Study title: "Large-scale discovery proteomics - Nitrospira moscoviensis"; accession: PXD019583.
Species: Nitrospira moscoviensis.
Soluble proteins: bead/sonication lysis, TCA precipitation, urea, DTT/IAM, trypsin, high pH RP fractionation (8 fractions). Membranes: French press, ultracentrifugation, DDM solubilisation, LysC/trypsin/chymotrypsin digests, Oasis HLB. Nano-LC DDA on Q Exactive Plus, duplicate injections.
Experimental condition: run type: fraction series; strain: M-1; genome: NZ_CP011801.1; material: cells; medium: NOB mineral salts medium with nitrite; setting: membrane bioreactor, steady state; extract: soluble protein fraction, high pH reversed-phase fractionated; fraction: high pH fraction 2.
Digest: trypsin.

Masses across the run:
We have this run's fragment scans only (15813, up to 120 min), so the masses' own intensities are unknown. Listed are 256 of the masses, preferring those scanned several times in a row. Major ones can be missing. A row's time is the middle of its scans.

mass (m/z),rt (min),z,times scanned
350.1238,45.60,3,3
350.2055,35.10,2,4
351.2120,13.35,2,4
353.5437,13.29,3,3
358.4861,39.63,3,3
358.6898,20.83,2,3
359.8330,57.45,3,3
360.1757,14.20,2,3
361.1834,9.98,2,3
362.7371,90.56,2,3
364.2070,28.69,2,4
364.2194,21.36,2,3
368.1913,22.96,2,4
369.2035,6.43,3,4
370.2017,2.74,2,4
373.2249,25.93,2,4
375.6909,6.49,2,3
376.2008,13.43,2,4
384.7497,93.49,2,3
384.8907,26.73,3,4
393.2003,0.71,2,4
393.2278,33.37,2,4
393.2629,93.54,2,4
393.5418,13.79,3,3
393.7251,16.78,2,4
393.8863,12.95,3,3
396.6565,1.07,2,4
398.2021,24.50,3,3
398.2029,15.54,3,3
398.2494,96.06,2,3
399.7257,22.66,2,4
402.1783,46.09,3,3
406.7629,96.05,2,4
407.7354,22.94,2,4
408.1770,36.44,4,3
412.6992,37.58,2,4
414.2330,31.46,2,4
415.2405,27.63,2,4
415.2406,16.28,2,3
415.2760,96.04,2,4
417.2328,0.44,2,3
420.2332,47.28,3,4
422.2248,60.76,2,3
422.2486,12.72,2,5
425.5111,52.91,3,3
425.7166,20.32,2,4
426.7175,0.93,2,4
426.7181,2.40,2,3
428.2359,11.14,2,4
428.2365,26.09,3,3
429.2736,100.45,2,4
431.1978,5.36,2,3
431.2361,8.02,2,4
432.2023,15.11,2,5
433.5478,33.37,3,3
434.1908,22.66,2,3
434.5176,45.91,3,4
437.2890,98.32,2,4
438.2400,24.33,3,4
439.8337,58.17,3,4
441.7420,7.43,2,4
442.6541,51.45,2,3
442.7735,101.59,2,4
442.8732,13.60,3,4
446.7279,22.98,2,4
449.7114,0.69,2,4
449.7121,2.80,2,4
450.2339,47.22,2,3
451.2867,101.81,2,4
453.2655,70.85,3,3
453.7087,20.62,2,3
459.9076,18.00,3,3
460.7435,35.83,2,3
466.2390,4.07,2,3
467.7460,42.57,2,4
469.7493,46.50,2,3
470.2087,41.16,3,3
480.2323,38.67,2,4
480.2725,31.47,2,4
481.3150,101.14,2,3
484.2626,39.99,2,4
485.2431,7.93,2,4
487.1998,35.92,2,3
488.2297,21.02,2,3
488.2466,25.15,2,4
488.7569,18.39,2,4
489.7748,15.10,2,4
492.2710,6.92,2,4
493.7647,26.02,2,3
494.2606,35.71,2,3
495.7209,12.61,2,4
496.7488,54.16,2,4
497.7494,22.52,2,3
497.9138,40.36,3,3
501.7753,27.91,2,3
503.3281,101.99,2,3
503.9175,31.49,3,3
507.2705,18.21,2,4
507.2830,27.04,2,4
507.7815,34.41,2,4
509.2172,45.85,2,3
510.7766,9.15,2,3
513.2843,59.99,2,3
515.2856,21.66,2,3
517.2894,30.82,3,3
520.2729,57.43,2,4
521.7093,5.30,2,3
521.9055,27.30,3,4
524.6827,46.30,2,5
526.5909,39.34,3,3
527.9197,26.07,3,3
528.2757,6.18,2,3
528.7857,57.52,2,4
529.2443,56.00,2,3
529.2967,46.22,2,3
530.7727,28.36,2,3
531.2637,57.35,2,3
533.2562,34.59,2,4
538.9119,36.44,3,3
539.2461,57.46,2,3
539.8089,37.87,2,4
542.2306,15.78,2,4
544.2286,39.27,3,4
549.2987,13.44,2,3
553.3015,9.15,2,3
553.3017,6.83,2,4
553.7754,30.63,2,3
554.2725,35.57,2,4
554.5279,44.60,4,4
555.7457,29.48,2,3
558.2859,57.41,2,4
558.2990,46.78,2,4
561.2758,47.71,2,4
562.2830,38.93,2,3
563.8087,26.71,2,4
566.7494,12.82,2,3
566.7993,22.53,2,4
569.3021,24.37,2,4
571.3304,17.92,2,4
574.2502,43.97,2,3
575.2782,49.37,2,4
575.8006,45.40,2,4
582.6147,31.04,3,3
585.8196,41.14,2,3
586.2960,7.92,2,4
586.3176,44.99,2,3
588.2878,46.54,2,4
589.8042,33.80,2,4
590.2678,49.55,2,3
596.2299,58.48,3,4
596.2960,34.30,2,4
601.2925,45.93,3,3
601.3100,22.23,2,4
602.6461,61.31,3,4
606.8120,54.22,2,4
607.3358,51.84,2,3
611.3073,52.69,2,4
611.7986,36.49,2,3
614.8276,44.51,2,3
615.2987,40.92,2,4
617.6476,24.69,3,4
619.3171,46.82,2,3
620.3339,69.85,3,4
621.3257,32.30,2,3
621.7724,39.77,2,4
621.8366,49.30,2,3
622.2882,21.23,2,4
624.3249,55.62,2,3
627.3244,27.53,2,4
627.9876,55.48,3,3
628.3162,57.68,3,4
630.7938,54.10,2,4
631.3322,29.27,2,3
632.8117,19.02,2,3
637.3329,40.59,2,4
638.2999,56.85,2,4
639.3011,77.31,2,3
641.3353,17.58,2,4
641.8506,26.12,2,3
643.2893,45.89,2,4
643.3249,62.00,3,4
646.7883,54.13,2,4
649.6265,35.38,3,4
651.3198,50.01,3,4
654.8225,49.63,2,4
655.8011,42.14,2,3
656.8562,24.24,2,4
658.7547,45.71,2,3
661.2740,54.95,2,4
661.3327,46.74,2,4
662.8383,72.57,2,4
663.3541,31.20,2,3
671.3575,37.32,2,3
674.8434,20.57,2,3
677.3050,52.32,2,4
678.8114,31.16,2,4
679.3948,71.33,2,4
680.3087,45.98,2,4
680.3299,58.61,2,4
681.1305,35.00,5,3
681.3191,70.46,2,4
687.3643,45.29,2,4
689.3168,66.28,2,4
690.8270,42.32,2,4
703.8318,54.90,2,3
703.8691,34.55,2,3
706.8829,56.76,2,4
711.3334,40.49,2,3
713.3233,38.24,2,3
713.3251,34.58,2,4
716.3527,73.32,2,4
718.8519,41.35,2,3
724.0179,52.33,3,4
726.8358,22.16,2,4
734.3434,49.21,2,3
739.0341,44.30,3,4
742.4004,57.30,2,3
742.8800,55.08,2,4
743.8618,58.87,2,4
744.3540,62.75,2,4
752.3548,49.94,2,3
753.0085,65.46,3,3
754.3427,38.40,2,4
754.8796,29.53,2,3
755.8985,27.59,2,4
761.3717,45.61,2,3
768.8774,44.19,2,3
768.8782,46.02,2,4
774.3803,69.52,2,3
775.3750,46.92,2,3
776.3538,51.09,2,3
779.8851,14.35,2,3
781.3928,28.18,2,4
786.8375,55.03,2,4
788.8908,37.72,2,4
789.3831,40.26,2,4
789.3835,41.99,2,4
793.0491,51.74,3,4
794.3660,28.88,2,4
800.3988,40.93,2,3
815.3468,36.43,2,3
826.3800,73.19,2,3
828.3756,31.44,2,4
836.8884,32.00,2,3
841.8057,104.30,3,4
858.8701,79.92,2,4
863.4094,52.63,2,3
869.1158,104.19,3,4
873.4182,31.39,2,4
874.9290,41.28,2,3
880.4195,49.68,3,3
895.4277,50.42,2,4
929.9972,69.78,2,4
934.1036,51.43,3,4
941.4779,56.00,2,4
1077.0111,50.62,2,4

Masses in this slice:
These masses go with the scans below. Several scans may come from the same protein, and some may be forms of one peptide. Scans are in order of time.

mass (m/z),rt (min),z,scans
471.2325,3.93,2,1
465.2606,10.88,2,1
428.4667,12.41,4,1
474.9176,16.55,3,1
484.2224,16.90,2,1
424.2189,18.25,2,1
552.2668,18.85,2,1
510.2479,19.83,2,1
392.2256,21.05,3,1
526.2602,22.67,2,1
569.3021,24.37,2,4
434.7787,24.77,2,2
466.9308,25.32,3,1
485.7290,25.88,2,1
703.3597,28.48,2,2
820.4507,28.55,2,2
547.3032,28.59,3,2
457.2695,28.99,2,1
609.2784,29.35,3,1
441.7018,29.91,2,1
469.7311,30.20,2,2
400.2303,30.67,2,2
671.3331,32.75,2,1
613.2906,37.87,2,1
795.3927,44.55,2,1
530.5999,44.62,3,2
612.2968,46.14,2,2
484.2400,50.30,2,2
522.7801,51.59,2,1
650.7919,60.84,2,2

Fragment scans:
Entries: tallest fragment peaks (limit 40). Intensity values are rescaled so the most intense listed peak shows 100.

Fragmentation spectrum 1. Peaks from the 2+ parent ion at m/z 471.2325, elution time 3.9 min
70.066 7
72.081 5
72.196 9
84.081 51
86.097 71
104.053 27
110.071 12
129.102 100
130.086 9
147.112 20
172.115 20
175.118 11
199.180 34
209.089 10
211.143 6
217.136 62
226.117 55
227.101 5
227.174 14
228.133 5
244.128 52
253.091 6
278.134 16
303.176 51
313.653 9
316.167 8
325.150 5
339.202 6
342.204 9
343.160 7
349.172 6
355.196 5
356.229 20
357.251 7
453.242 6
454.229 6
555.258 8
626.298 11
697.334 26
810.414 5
Assignment: MLAAHDQR 99%
Peaks accounted for: 86.10 is Imm-L/I | 104.05 is Imm-M | 110.07 is Imm-H | 175.12 is y1 | 217.14 is a2 | 253.09 is internal HD | 278.13 is y4^2 | 303.18 is y2 | 313.65 is y5^2 | 316.17 is b3 | 349.17 is y6^2 | 555.26 is y4 | 626.30 is y5 | 697.33 is y6 | 810.41 is y7

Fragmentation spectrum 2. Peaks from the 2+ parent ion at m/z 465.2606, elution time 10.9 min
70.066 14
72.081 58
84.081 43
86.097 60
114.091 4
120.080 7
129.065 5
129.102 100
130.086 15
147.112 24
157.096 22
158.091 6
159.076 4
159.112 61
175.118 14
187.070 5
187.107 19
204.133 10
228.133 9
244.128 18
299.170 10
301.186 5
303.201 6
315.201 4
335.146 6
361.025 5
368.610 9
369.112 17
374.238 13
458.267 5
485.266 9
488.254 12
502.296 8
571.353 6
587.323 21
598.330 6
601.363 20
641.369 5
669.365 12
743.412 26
Assignment: SVGVVAQNR 99%
Peaks accounted for: 72.08 is Imm-V | 158.09 is y1-17 | 159.11 is a2 | 175.12 is y1 | 187.11 is b2 | 244.13 is b3 | 299.17 is internal VAQ | 488.25 is y4 | 587.32 is y5 | 669.37 is y6-17 | 743.41 is y7

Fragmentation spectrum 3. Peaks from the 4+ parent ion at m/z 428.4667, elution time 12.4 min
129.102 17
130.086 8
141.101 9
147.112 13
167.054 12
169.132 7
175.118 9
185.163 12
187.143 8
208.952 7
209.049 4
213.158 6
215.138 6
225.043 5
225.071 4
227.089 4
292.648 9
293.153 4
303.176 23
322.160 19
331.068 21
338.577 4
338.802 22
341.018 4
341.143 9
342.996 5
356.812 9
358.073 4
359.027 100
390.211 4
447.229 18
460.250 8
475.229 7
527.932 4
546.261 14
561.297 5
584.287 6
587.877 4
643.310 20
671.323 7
Assignment: ENTERPVTISHGTNR 90%
Peaks accounted for: 175.12 is y1 | 292.65 is y5^2 | 390.21 is y3 | 447.23 is y4 | 527.93 is y14^3 | 584.29 is y5 | 671.32 is y6

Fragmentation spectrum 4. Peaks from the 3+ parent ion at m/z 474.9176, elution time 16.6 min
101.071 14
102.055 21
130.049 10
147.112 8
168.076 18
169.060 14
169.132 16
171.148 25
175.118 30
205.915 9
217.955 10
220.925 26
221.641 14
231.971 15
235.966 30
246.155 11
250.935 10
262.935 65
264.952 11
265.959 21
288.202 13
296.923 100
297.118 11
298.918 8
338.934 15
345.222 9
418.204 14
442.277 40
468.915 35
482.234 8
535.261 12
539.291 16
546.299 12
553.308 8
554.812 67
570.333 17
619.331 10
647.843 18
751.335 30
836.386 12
Assignment: QGEPVRADQPVAR 99%
Peaks accounted for: 101.07 is a1 | 102.06 is Imm-E | 168.08 is b2-18 | 169.06 is b2-17 | 175.12 is y1 | 221.64 is y4^2 | 246.16 is y2 | 297.12 is b3-18 | 345.22 is y3 | 418.20 is b8-18^2 | 442.28 is y4 | 468.92 is p-18^3 | 482.23 is b9-18^2 | 539.29 is internal PVRAD | 546.30 is y10-17^2 | 553.31 is y5-17 | 554.81 is y10^2 | 570.33 is y5 | 619.33 is y11^2 | 647.84 is y12^2 | 836.39 is b8-17

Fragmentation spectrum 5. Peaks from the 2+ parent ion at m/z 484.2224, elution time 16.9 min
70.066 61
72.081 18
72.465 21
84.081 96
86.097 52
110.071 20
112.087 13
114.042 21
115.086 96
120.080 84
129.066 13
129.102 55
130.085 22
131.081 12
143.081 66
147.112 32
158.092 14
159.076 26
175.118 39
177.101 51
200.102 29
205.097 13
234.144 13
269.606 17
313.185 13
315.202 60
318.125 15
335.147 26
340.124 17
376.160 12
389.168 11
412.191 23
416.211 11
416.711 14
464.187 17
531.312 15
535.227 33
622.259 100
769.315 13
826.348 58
Assignment: unidentified

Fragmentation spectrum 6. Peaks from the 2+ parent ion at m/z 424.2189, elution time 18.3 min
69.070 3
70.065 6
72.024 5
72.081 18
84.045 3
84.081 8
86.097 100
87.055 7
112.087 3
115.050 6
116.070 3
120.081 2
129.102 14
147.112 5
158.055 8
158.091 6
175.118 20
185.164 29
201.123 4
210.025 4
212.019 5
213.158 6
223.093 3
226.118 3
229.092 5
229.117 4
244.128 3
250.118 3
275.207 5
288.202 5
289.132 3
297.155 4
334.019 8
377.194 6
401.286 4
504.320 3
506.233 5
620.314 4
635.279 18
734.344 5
Assignment: IVEEAMR 98%
Peaks accounted for: 72.08 is Imm-V | 84.05 is Imm-E-18 | 86.10 is Imm-L/I | 112.09 is Imm-R-17 | 158.09 is y1-17 | 175.12 is y1 | 185.16 is a2 | 201.12 is internal VE-28 | 213.16 is b2 | 229.12 is internal VE | 289.13 is y2-17 | 377.19 is y3 | 506.23 is y4 | 635.28 is y5 | 734.34 is y6

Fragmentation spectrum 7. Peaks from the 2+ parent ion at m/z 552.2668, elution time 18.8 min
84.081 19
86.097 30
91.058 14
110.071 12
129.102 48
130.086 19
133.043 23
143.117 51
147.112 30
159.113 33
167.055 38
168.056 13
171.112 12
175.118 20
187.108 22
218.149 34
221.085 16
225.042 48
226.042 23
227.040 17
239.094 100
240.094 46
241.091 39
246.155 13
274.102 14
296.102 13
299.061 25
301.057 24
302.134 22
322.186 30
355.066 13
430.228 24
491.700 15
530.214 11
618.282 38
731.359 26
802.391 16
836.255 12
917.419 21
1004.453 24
Assignment: VSDAINEEAR 99%
Peaks accounted for: 86.10 is Imm-L/I | 159.11 is a2 | 175.12 is y1 | 187.11 is b2 | 246.16 is y2 | 274.10 is internal SDA | 302.13 is b3 | 618.28 is y5 | 731.36 is y6 | 802.39 is y7 | 917.42 is y8 | 1004.45 is y9

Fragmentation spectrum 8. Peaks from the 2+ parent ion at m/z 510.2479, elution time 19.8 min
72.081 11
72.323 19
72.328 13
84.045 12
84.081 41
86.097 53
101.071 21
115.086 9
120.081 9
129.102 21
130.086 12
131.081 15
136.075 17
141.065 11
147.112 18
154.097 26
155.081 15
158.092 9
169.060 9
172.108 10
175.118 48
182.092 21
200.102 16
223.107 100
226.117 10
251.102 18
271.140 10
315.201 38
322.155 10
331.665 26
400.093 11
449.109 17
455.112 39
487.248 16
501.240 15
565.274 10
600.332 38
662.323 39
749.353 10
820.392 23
Assignment: QAASPGAFDR 99%
Peaks accounted for: 84.05 is Imm-Q-17 | 101.07 is a1 | 120.08 is Imm-F | 158.09 is y1-17 | 172.11 is a2 | 175.12 is y1 | 182.09 is b2-18 | 200.10 is b2 | 226.12 is internal PGA | 271.14 is b3 | 331.67 is y6^2 | 501.24 is p-18^2 | 565.27 is y5 | 662.32 is y6 | 749.35 is y7 | 820.39 is y8

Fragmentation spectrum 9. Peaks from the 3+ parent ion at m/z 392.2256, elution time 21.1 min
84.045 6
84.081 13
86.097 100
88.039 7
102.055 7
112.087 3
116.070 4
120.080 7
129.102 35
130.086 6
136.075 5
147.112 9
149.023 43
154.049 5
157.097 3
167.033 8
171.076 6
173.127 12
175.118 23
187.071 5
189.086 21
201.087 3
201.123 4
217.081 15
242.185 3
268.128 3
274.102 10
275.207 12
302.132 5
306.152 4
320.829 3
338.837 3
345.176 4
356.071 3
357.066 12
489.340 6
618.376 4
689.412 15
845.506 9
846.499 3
Assignment: ISEGVAETIKK 99%
Peaks accounted for: 84.05 is Imm-E-18 | 84.08 is Imm-K-17 | 86.10 is Imm-L/I | 102.06 is Imm-E | 129.10 is y1-18 | 130.09 is y1-17 | 147.11 is y1 | 173.13 is a2 | 201.12 is b2 | 274.10 is internal SEG | 275.21 is y2 | 302.13 is internal AET | 489.34 is y4 | 618.38 is y5 | 689.41 is y6 | 845.51 is y8

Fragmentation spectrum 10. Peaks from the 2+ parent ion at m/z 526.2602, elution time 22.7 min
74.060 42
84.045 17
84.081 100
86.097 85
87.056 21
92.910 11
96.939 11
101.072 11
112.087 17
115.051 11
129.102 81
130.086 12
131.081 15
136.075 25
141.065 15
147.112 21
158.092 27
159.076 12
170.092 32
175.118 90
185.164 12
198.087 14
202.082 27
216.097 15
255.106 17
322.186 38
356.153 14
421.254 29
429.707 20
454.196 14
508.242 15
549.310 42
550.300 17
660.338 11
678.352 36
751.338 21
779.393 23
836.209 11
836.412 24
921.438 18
Assignment: GGTGTEQVFR 99%
Peaks accounted for: 74.06 is Imm-T | 84.05 is Imm-E-18 | 87.06 is a2 | 101.07 is Imm-Q | 112.09 is Imm-R-17 | 115.05 is b2 | 158.09 is y1-17 | 175.12 is y1 | 198.09 is b3-18 | 216.10 is b3 | 255.11 is b4-18 | 322.19 is y2 | 356.15 is b5-18 | 421.25 is y3 | 549.31 is y4 | 660.34 is y5-18 | 678.35 is y5 | 779.39 is y6 | 836.41 is y7

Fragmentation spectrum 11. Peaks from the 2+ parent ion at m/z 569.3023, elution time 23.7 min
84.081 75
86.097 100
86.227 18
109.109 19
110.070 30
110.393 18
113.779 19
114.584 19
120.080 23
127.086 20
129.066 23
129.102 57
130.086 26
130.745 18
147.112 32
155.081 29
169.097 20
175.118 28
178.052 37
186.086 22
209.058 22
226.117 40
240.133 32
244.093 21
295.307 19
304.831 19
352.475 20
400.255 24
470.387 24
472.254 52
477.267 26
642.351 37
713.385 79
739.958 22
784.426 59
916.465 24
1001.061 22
Assignment: GAGPAAAAVPAER 99%
Peaks accounted for: 129.07 is b2 | 175.12 is y1 | 186.09 is b3 | 226.12 is internal AGP | 240.13 is internal PAA | 472.25 is y4 | 642.35 is y6 | 713.39 is y7 | 784.43 is y8

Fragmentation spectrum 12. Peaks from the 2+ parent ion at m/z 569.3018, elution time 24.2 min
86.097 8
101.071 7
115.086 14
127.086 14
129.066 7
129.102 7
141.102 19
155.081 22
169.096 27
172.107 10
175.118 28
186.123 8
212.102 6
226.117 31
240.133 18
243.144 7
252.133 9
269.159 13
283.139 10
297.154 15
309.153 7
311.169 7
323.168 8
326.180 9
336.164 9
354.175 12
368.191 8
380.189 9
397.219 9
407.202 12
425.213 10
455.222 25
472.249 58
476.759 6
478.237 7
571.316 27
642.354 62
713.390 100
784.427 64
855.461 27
Same precursor as scan 11 and at about the same time. The peaks in common include that scan's b2, y1, y4, y6, y7 and y8.
Assignment: GAGPAAAAVPAER 99%
Peaks accounted for: 101.07 is a2 | 127.09 is internal GP-28 | 129.07 is b2 | 141.10 is internal PA-28 | 155.08 is internal GP | 169.10 is internal PA | 175.12 is y1 | 226.12 is internal AGP | 240.13 is internal PAA | 283.14 is b4 | 297.15 is internal AGPA | 311.17 is internal PAAA | 326.18 is a5 | 336.16 is b5-18 | 354.18 is b5 | 397.22 is a6 | 407.20 is b6-18 | 425.21 is b6 | 455.22 is y4-17 | 472.25 is y4 | 476.76 is y10^2 | 478.24 is b7-18 | 571.32 is y5 | 642.35 is y6 | 713.39 is y7 | 784.43 is y8 | 855.46 is y9

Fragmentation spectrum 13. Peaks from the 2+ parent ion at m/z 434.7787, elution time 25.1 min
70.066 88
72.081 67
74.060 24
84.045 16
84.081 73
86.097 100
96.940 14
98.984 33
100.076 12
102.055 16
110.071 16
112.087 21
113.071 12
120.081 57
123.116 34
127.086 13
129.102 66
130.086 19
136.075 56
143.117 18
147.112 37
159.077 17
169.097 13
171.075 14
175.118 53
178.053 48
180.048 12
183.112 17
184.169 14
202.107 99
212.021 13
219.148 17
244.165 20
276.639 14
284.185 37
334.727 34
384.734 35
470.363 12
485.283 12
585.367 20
Assignment: unassigned

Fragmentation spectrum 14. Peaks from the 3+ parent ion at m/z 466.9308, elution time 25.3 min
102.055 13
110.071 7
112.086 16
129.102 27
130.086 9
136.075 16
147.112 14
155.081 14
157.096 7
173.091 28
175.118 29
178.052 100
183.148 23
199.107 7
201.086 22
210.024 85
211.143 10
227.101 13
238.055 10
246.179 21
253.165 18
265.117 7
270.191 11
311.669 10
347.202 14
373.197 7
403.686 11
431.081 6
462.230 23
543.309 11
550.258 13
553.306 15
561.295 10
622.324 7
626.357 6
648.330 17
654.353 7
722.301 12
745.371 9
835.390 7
Assignment: AELPEIKKEDVK 90%
Peaks accounted for: 102.06 is Imm-E | 129.10 is y1-18 | 130.09 is y1-17 | 147.11 is y1 | 173.09 is a2 | 201.09 is b2 | 246.18 is y2 | 543.31 is y9^2
Further peaks fit a co-eluting peptide: LRPGETPSVDTAR, 3+, precursor 466.91. Ions: 175.12 is y1 | 270.19 is b2 | 347.20 is y3 | 462.23 is y4 | 553.31 is b5 | 561.30 is y5 | 648.33 is y6 | 654.35 is b6

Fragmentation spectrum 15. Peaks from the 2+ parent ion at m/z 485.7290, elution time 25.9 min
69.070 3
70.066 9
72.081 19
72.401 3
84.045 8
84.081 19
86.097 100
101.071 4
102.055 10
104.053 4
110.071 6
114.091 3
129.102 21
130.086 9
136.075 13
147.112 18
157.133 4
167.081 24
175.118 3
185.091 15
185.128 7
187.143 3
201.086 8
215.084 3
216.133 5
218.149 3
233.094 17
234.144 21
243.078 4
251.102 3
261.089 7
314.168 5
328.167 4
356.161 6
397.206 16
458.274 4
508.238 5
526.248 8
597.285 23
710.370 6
Assignment: EMIAEYSK 99%
Peaks accounted for: 84.05 is Imm-E-18 | 84.08 is Imm-K-17 | 86.10 is Imm-L/I | 102.06 is a1 | 104.05 is Imm-M | 129.10 is y1-18 | 130.09 is y1-17 | 136.08 is Imm-Y | 147.11 is y1 | 157.13 is internal IA-28 | 185.13 is internal IA | 201.09 is internal AE | 216.13 is y2-18 | 233.09 is a2 | 234.14 is y2 | 243.08 is b2-18 | 251.10 is internal YS | 261.09 is b2 | 314.17 is internal IAE | 356.16 is b3-18 | 397.21 is y3 | 508.24 is y4-18 | 526.25 is y4 | 597.29 is y5 | 710.37 is y6

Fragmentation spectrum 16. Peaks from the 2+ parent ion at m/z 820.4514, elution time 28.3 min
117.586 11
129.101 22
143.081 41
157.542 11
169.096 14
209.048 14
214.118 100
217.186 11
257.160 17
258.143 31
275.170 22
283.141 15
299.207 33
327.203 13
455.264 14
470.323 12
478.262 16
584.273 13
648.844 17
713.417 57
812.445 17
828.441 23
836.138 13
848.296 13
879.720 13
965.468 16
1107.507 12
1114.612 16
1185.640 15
Assignment: AAAIQATGKDPELVQK 99%
Peaks accounted for: 129.10 is y1-18 | 143.08 is b2 | 214.12 is b3 | 257.16 is y2-18 | 258.14 is y2-17 | 275.17 is y2 | 299.21 is a4 | 327.20 is b4 | 455.26 is b5 | 648.84 is y12-17^2 | 713.42 is y6 | 828.44 is y7 | 1114.61 is y10 | 1185.64 is y11

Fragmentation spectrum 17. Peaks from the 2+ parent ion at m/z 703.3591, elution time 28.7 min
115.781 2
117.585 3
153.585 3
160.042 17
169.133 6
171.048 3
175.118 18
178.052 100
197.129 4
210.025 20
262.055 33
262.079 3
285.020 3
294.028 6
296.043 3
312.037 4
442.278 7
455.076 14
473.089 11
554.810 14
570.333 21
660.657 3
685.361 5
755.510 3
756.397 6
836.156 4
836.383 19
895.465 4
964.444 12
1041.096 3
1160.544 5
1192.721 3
Against scan 4, the neutral mass is about 17.03 Da lighter. Recurring here: that scan's y1, y4, y5 and y10^2.
Assignment: [-17.0265]-QGEPVRADQPVAR 99%
Peaks accounted for: 175.12 is y1 | 442.28 is y4 | 554.81 is y10^2 | 570.33 is y5 | 685.36 is y6 | 756.40 is y7 | 836.38 is b8 | 895.47 is y8-17 | 964.44 is b9

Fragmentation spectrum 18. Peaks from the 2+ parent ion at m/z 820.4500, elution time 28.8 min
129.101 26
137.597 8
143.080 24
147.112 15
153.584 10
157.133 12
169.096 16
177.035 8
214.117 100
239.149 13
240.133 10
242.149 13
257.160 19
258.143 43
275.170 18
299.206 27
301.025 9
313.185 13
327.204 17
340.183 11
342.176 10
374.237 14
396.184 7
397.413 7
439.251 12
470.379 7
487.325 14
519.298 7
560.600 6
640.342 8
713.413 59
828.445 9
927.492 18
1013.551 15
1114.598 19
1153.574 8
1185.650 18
The same precursor as scan 16 and at about the same time. Recurring here: that scan's b2, b3, b4, y2, y6, y7, y10 and y11.
Assignment: AAAIQATGKDPELVQK 99%
Peaks accounted for: 129.10 is y1-18 | 143.08 is b2 | 147.11 is y1 | 214.12 is b3 | 242.15 is internal IQ | 257.16 is y2-18 | 258.14 is y2-17 | 275.17 is y2 | 299.21 is a4 | 313.19 is internal AIQ | 327.20 is b4 | 340.18 is internal PEL | 374.24 is y3 | 439.25 is internal PELV | 487.33 is y4 | 713.41 is y6 | 828.45 is y7 | 927.49 is b10 | 1013.55 is y9 | 1114.60 is y10 | 1153.57 is b12 | 1185.65 is y11

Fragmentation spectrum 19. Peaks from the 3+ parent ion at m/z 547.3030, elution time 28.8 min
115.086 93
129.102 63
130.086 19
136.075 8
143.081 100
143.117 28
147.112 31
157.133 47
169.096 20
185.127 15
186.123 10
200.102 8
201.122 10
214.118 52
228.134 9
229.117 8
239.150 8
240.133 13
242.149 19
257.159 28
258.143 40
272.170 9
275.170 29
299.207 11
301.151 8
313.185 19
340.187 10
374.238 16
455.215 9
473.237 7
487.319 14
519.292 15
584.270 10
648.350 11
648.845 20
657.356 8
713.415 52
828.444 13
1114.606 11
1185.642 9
Same neutral mass as scan 16, in a different charge state and at about the same time. The peaks in common include that scan's b2, b3, y2, y6, y7, y10 and y11.
Assignment: AAAIQATGKDPELVQK 99%
Peaks accounted for: 115.09 is a2 | 129.10 is y1-18 | 130.09 is y1-17 | 143.08 is b2 | 147.11 is y1 | 157.13 is internal AI-28 | 185.13 is internal AI | 186.12 is a3 | 200.10 is internal QA | 214.12 is b3 | 228.13 is internal VQ | 242.15 is internal IQ | 257.16 is y2-18 | 258.14 is y2-17 | 275.17 is y2 | 301.15 is internal QAT | 313.19 is internal AIQ | 340.19 is internal PEL | 374.24 is y3 | 455.22 is internal DPEL | 487.32 is y4 | 648.35 is y12-18^2 | 648.85 is y12-17^2 | 657.36 is y12^2 | 713.42 is y6 | 828.44 is y7 | 1114.61 is y10 | 1185.64 is y11

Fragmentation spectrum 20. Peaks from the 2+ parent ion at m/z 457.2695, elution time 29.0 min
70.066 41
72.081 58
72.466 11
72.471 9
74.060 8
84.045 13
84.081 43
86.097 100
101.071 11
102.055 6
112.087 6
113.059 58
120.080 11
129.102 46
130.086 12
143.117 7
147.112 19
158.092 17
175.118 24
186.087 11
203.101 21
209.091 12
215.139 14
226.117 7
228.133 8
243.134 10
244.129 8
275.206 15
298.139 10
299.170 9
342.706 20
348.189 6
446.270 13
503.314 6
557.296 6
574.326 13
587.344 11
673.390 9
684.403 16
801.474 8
Assignment: EPADIIKK 80%
Peaks accounted for: 70.07 is Imm-P | 84.05 is Imm-E-18 | 84.08 is Imm-K-17 | 86.10 is Imm-L/I | 102.06 is a1 | 129.10 is y1-18 | 130.09 is y1-17 | 147.11 is y1 | 209.09 is b2-18 | 275.21 is y2 | 298.14 is b3

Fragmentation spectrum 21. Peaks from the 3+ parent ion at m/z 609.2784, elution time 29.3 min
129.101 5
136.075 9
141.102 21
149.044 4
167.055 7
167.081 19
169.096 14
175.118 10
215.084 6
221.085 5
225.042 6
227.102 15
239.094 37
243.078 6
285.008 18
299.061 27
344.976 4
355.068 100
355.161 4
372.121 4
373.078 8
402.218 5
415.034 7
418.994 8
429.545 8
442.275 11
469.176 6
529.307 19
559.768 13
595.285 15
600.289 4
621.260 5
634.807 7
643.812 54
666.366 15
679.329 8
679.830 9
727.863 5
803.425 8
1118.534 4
Assignment: [-17.0265]-QMEPAPAGEEHHSPAVR 99%
Peaks accounted for: 175.12 is y1 | 215.08 is a2 | 243.08 is b2 | 355.16 is internal PAGE | 372.12 is b3 | 402.22 is y7^2 | 442.28 is y4 | 469.18 is b4 | 529.31 is y5 | 559.77 is y10^2 | 595.29 is y11^2 | 621.26 is internal PAGEEH | 634.81 is y12-18^2 | 643.81 is y12^2 | 666.37 is y6 | 679.33 is y13^2 | 679.83 is y13^2 M+1 | 727.86 is y14^2 | 803.43 is y7 | 1118.53 is y10

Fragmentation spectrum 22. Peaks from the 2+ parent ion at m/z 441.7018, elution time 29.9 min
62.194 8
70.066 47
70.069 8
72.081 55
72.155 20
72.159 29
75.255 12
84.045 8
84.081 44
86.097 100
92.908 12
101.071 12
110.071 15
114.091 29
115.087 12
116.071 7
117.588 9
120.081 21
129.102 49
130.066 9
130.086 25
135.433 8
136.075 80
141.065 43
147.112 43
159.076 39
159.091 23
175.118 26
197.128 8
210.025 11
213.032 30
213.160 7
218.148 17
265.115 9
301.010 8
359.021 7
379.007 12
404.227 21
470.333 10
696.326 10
Assignment: ADYEWAK 95%
Peaks accounted for: 84.05 is Imm-E-18 | 84.08 is Imm-K-17 | 129.10 is y1-18 | 130.09 is y1-17 | 136.08 is Imm-Y | 147.11 is y1 | 159.08 is a2 | 159.09 is Imm-W | 218.15 is y2 | 404.23 is y3 | 696.33 is y5

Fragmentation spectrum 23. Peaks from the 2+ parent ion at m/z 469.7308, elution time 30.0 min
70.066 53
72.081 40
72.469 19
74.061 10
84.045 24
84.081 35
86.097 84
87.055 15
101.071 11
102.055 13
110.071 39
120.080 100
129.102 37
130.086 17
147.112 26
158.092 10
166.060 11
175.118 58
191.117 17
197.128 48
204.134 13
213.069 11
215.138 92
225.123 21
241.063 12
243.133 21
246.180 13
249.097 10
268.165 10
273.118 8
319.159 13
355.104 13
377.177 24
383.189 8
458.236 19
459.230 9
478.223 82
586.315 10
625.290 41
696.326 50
Assignment: ELAFTSDR 99%
Peaks accounted for: 74.06 is Imm-T | 84.05 is Imm-E-18 | 86.10 is Imm-L/I | 102.06 is a1 | 120.08 is Imm-F | 158.09 is y1-17 | 175.12 is y1 | 215.14 is a2 | 225.12 is b2-18 | 243.13 is b2 | 273.12 is y2-17 | 377.18 is y3 | 478.22 is y4 | 625.29 is y5 | 696.33 is y6

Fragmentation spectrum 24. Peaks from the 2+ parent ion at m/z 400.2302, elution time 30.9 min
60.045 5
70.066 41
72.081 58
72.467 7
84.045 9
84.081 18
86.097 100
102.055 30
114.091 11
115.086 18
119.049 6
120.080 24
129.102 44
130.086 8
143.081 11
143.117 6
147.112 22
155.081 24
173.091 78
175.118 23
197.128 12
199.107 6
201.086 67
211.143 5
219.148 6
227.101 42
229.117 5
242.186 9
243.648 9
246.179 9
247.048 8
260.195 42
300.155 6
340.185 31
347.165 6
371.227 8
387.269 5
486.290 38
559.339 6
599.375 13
Compared with scan 14, this peptide measures about 599.32 Da lighter. The peaks in common include that scan's b2 and y1. Moved by the same mass, divided by the ion's charge: scan 14's y9^2 to 243.65 (y4^2 here).
Assignment: AELPEIK 98%
Peaks accounted for: 70.07 is Imm-P | 84.05 is Imm-E-18 | 84.08 is Imm-K-17 | 86.10 is Imm-L/I | 102.06 is Imm-E | 129.10 is y1-18 | 130.09 is y1-17 | 147.11 is y1 | 173.09 is a2 | 199.11 is internal PE-28 | 201.09 is b2 | 211.14 is internal LP | 227.10 is internal PE | 242.19 is y2-18 | 243.65 is y4^2 | 260.20 is y2 | 340.19 is internal ELP | 371.23 is y3-18 | 486.29 is y4 | 599.38 is y5

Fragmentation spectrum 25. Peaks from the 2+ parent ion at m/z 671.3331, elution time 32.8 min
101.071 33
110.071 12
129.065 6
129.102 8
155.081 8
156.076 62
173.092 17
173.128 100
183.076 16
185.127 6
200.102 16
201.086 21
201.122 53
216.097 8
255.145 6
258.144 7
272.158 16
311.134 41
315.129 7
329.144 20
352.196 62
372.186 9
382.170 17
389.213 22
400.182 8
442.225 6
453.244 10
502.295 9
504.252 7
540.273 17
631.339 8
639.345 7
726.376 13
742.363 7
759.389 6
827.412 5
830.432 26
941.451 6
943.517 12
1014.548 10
Assignment: SIAENTSVSTPVH 99%
Peaks accounted for: 110.07 is Imm-H | 156.08 is y1 | 173.13 is a2 | 185.13 is internal IA | 201.12 is b2 | 216.10 is internal NT | 255.15 is y2 | 272.16 is b3 | 315.13 is internal AEN | 352.20 is y3 | 453.24 is y4 | 540.27 is y5 | 639.35 is y6 | 726.38 is y7 | 827.41 is y8 | 941.45 is y9
Further peaks fit a co-eluting peptide: EAQALAQEINQK, 2+, precursor 671.85. Ions: 201.09 is b2 | 329.14 is b3 | 389.21 is y3 | 400.18 is b4 | 502.30 is y4 | 631.34 is y5 | 830.43 is y7 | 943.52 is y8 | 1014.55 is y9

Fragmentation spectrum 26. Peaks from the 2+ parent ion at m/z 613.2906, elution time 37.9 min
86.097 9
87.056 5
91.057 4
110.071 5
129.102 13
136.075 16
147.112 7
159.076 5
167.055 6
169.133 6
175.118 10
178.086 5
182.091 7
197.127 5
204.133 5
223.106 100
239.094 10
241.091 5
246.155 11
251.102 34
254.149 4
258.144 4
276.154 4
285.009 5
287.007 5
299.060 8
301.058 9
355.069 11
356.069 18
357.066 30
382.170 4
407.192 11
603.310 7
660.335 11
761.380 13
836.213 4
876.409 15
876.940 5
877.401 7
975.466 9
Assignment: SYVDTGPVMEK 99%
Peaks accounted for: 129.10 is y1-18 | 136.08 is Imm-Y | 147.11 is y1 | 159.08 is internal TG | 169.13 is internal PV-28 | 197.13 is internal PV | 223.11 is a2 | 251.10 is b2 | 254.15 is internal GPV | 258.14 is y2-18 | 276.15 is y2 | 407.19 is y3 | 603.31 is y5 | 660.34 is y6 | 761.38 is y7 | 876.41 is y8

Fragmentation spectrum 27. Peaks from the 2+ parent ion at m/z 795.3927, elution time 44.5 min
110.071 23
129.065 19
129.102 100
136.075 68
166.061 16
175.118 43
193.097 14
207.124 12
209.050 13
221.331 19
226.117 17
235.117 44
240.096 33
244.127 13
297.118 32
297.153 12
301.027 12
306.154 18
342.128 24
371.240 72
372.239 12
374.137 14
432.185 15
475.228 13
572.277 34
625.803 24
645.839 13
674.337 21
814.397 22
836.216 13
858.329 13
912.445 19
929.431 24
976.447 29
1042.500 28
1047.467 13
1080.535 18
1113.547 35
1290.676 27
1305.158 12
Assignment: IEPHALDELPGQDR 99%
Peaks accounted for: 110.07 is Imm-H | 175.12 is y1 | 306.15 is internal PHA | 475.23 is y4 | 572.28 is y5 | 625.80 is y11^2 | 674.34 is y12^2 | 814.40 is y7 | 929.43 is y8 | 1042.50 is y9 | 1113.55 is y10

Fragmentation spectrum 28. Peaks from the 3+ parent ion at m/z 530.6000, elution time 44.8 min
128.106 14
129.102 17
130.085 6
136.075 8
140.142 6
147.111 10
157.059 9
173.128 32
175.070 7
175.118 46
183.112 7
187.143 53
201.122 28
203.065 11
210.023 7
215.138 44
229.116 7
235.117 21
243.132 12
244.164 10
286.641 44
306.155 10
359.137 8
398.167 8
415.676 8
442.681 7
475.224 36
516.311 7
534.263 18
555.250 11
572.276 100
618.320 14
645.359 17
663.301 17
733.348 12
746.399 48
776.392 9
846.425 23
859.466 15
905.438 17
The same neutral mass as scan 27, at another charge and at about the same time. Shared peaks include that scan's y1, y4 and y5.
Assignment: IEPHALDELPGQDR 90%
Peaks accounted for: 175.12 is y1 | 201.12 is internal LD-28 | 215.14 is a2 | 229.12 is internal LD | 235.12 is internal PH | 243.13 is b2 | 286.64 is y5^2 | 306.16 is internal PHA | 398.17 is internal PGQD | 475.22 is y4 | 534.26 is internal PHALD | 555.25 is y5-17 | 572.28 is y5 | 776.39 is b7 | 905.44 is b8

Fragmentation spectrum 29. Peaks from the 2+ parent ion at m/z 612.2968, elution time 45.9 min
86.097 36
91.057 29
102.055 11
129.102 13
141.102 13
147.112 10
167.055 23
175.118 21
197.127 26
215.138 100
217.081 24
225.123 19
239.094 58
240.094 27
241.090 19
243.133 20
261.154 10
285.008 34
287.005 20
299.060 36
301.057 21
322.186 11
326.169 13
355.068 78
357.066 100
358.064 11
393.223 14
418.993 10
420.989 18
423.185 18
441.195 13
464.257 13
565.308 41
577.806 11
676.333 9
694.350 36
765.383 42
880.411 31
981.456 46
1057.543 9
Assignment: ELTDAETAAFR 99%
Peaks accounted for: 86.10 is Imm-L/I | 102.06 is a1 | 175.12 is y1 | 215.14 is a2 | 217.08 is internal TD | 225.12 is b2-18 | 243.13 is b2 | 322.19 is y2 | 326.17 is b3-18 | 393.22 is y3 | 441.20 is b4-18 | 464.26 is y4 | 565.31 is y5 | 676.33 is y6-18 | 694.35 is y6 | 765.38 is y7 | 880.41 is y8 | 981.46 is y9

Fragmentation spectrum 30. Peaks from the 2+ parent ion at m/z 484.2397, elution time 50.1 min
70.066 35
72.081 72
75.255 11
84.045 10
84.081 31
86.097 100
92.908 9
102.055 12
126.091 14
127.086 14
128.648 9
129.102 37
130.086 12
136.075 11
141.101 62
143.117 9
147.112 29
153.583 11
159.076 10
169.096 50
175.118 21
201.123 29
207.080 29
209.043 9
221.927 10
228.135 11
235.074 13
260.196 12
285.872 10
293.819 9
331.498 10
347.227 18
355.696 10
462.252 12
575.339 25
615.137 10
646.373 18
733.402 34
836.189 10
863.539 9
Assignment: none found

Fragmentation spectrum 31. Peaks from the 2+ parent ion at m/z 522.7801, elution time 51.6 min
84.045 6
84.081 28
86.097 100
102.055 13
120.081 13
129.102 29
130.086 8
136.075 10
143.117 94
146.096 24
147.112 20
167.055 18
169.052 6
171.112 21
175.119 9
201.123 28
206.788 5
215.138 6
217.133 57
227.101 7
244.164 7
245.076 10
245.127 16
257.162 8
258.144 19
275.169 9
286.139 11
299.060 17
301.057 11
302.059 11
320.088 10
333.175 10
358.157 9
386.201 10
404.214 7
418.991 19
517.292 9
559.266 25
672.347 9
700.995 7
Assignment: GLDELIEQK 99%
Peaks accounted for: 84.05 is Imm-E-18 | 84.08 is Imm-K-17 | 86.10 is Imm-L/I | 102.06 is Imm-E | 129.10 is y1-18 | 130.09 is y1-17 | 143.12 is a2 | 147.11 is y1 | 171.11 is b2 | 245.08 is internal DE | 257.16 is y2-18 | 258.14 is a3 | 275.17 is y2 | 286.14 is b3 | 358.16 is internal LDE | 386.20 is y3-18 | 404.21 is y3 | 517.29 is y4

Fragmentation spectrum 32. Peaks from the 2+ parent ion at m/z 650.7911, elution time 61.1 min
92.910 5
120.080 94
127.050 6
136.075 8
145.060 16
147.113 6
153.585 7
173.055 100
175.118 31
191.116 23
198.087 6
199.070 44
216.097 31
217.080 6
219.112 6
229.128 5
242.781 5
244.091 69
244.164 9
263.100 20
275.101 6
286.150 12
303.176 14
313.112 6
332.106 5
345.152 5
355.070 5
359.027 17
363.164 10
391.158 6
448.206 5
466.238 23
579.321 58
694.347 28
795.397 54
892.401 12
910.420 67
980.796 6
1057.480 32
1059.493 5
Assignment: N[+0.9840]GAFDTDLYQR 98%
Peaks accounted for: 120.08 is Imm-F | 136.08 is Imm-Y | 145.06 is a2 | 173.06 is b2 | 175.12 is y1 | 191.12 is internal AF-28 | 199.07 is internal DT-18 | 216.10 is a3 | 217.08 is internal DT | 219.11 is internal AF | 244.09 is b3 | 263.10 is internal FD | 286.15 is y2-17 | 303.18 is y2 | 332.11 is internal DTD | 363.16 is a4 | 391.16 is b4 | 466.24 is y3 | 579.32 is y4 | 694.35 is y5 | 795.40 is y6 | 910.42 is y7 | 1057.48 is y8

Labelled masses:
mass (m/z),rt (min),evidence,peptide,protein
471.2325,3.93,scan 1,MLAAHDQR,Peptidase M24 (A0A0K2G6Q5)
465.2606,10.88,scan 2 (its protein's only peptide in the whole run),SVGVVAQNR,lpxC (rests on one peptide)
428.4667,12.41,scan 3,ENTERPVTISHGTNR,UDP-N-acetylglucosamine 2-epimerase-like protein (A0A0K2GFR0)
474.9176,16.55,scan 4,QGEPVRADQPVAR,KOW domain-containing protein (A0A0K2GFR2)
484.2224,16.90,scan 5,no label,-
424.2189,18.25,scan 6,IVEEAMR,UDP-N-acetylglucosamine 2-epimerase-like protein (A0A0K2GFR0)
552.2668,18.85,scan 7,VSDAINEEAR,Uncharacterized protein (A0A0K2GI85)
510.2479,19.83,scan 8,QAASPGAFDR,rsmB
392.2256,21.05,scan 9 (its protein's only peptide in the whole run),ISEGVAETIKK,plsX (rests on one peptide)
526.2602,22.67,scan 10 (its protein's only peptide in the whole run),GGTGTEQVFR,Histidine kinase (A0A0K2G8H5) (rests on one peptide)
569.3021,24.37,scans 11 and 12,GAGPAAAAVPAER,KOW domain-containing protein (A0A0K2GFR2)
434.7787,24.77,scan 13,no label,-
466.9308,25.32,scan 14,AELPEIKKEDVK,"Heat shock protein, Hsp20 family (A0A0K2GI74)"
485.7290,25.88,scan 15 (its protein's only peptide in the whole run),EMIAEYSK,Putative Outer membrane chaperone Skp (A0A0K2GG53) (rests on one peptide)
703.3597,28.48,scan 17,[-17.0265]-QGEPVRADQPVAR,KOW domain-containing protein (A0A0K2GFR2)
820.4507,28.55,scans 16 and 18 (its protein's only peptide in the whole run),AAAIQATGKDPELVQK,Uncharacterized protein (A0A0K2G8H9) (rests on one peptide)
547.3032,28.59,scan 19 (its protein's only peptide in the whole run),AAAIQATGKDPELVQK,Uncharacterized protein (A0A0K2G8H9) (rests on one peptide)
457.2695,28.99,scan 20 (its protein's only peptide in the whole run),EPADIIKK (uncertain),"Transposase (A0A0K2GFH8), if the peptide is right (rests on one peptide)"
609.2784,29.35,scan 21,[-17.0265]-QMEPAPAGEEHHSPAVR,Dihydrolipoamide acetyltransferase component of pyruvate dehydrogenase complex (A0A0K2G6E4)
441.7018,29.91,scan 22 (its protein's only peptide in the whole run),ADYEWAK,queE (rests on one peptide)
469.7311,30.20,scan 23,ELAFTSDR,tolB
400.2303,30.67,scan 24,AELPEIK,"Heat shock protein, Hsp20 family (A0A0K2GI74)"
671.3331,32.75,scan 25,SIAENTSVSTPVH,Radical SAM superfamily protein (A0A0K2G7N6)
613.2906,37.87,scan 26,SYVDTGPVMEK,queG
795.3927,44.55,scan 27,IEPHALDELPGQDR,Peptidase M24 (A0A0K2G6Q5)
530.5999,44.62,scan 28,IEPHALDELPGQDR,Peptidase M24 (A0A0K2G6Q5)
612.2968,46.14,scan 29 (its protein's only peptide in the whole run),ELTDAETAAFR,pstS (rests on one peptide)
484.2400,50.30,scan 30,no label,-
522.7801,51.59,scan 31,GLDELIEQK,rsmB
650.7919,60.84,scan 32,N[+0.9840]GAFDTDLYQR,Putative Peptidyl-prolyl cis-trans isomerase D (A0A0K2G8J9)

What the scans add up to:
- Scans 1, 27 and 28: 2 peptides of Peptidase M24 (NITMOv2_0188, A0A0K2G6Q5). These scans cover residues 5-12 and 74-87 of its 403 residues.
- Scans 3 and 6: 2 peptides of UDP-N-acetylglucosamine 2-epimerase-like protein (NITMOv2_3399, A0A0K2GFR0). These scans cover residues 311-325 and 334-340 of its 372 residues.
- Scans 4, 11, 12 and 17: 2 peptides of KOW domain-containing protein (NITMOv2_3301, A0A0K2GFR2). These scans cover residues 33-45 and 298-310 of its 375 residues.
- Scans 8 and 31: 2 peptides of 16S rRNA (cytosine(967)-C(5))-methyltransferase (rsmB, A0A0K2G746). These scans cover residues 33-41 and 335-344 of its 466 residues.
- Scans 14 and 24: 2 peptides of Heat shock protein, Hsp20 family (NITMOv2_3932, A0A0K2GI74). These scans cover residues 67-78 of its 157 residues.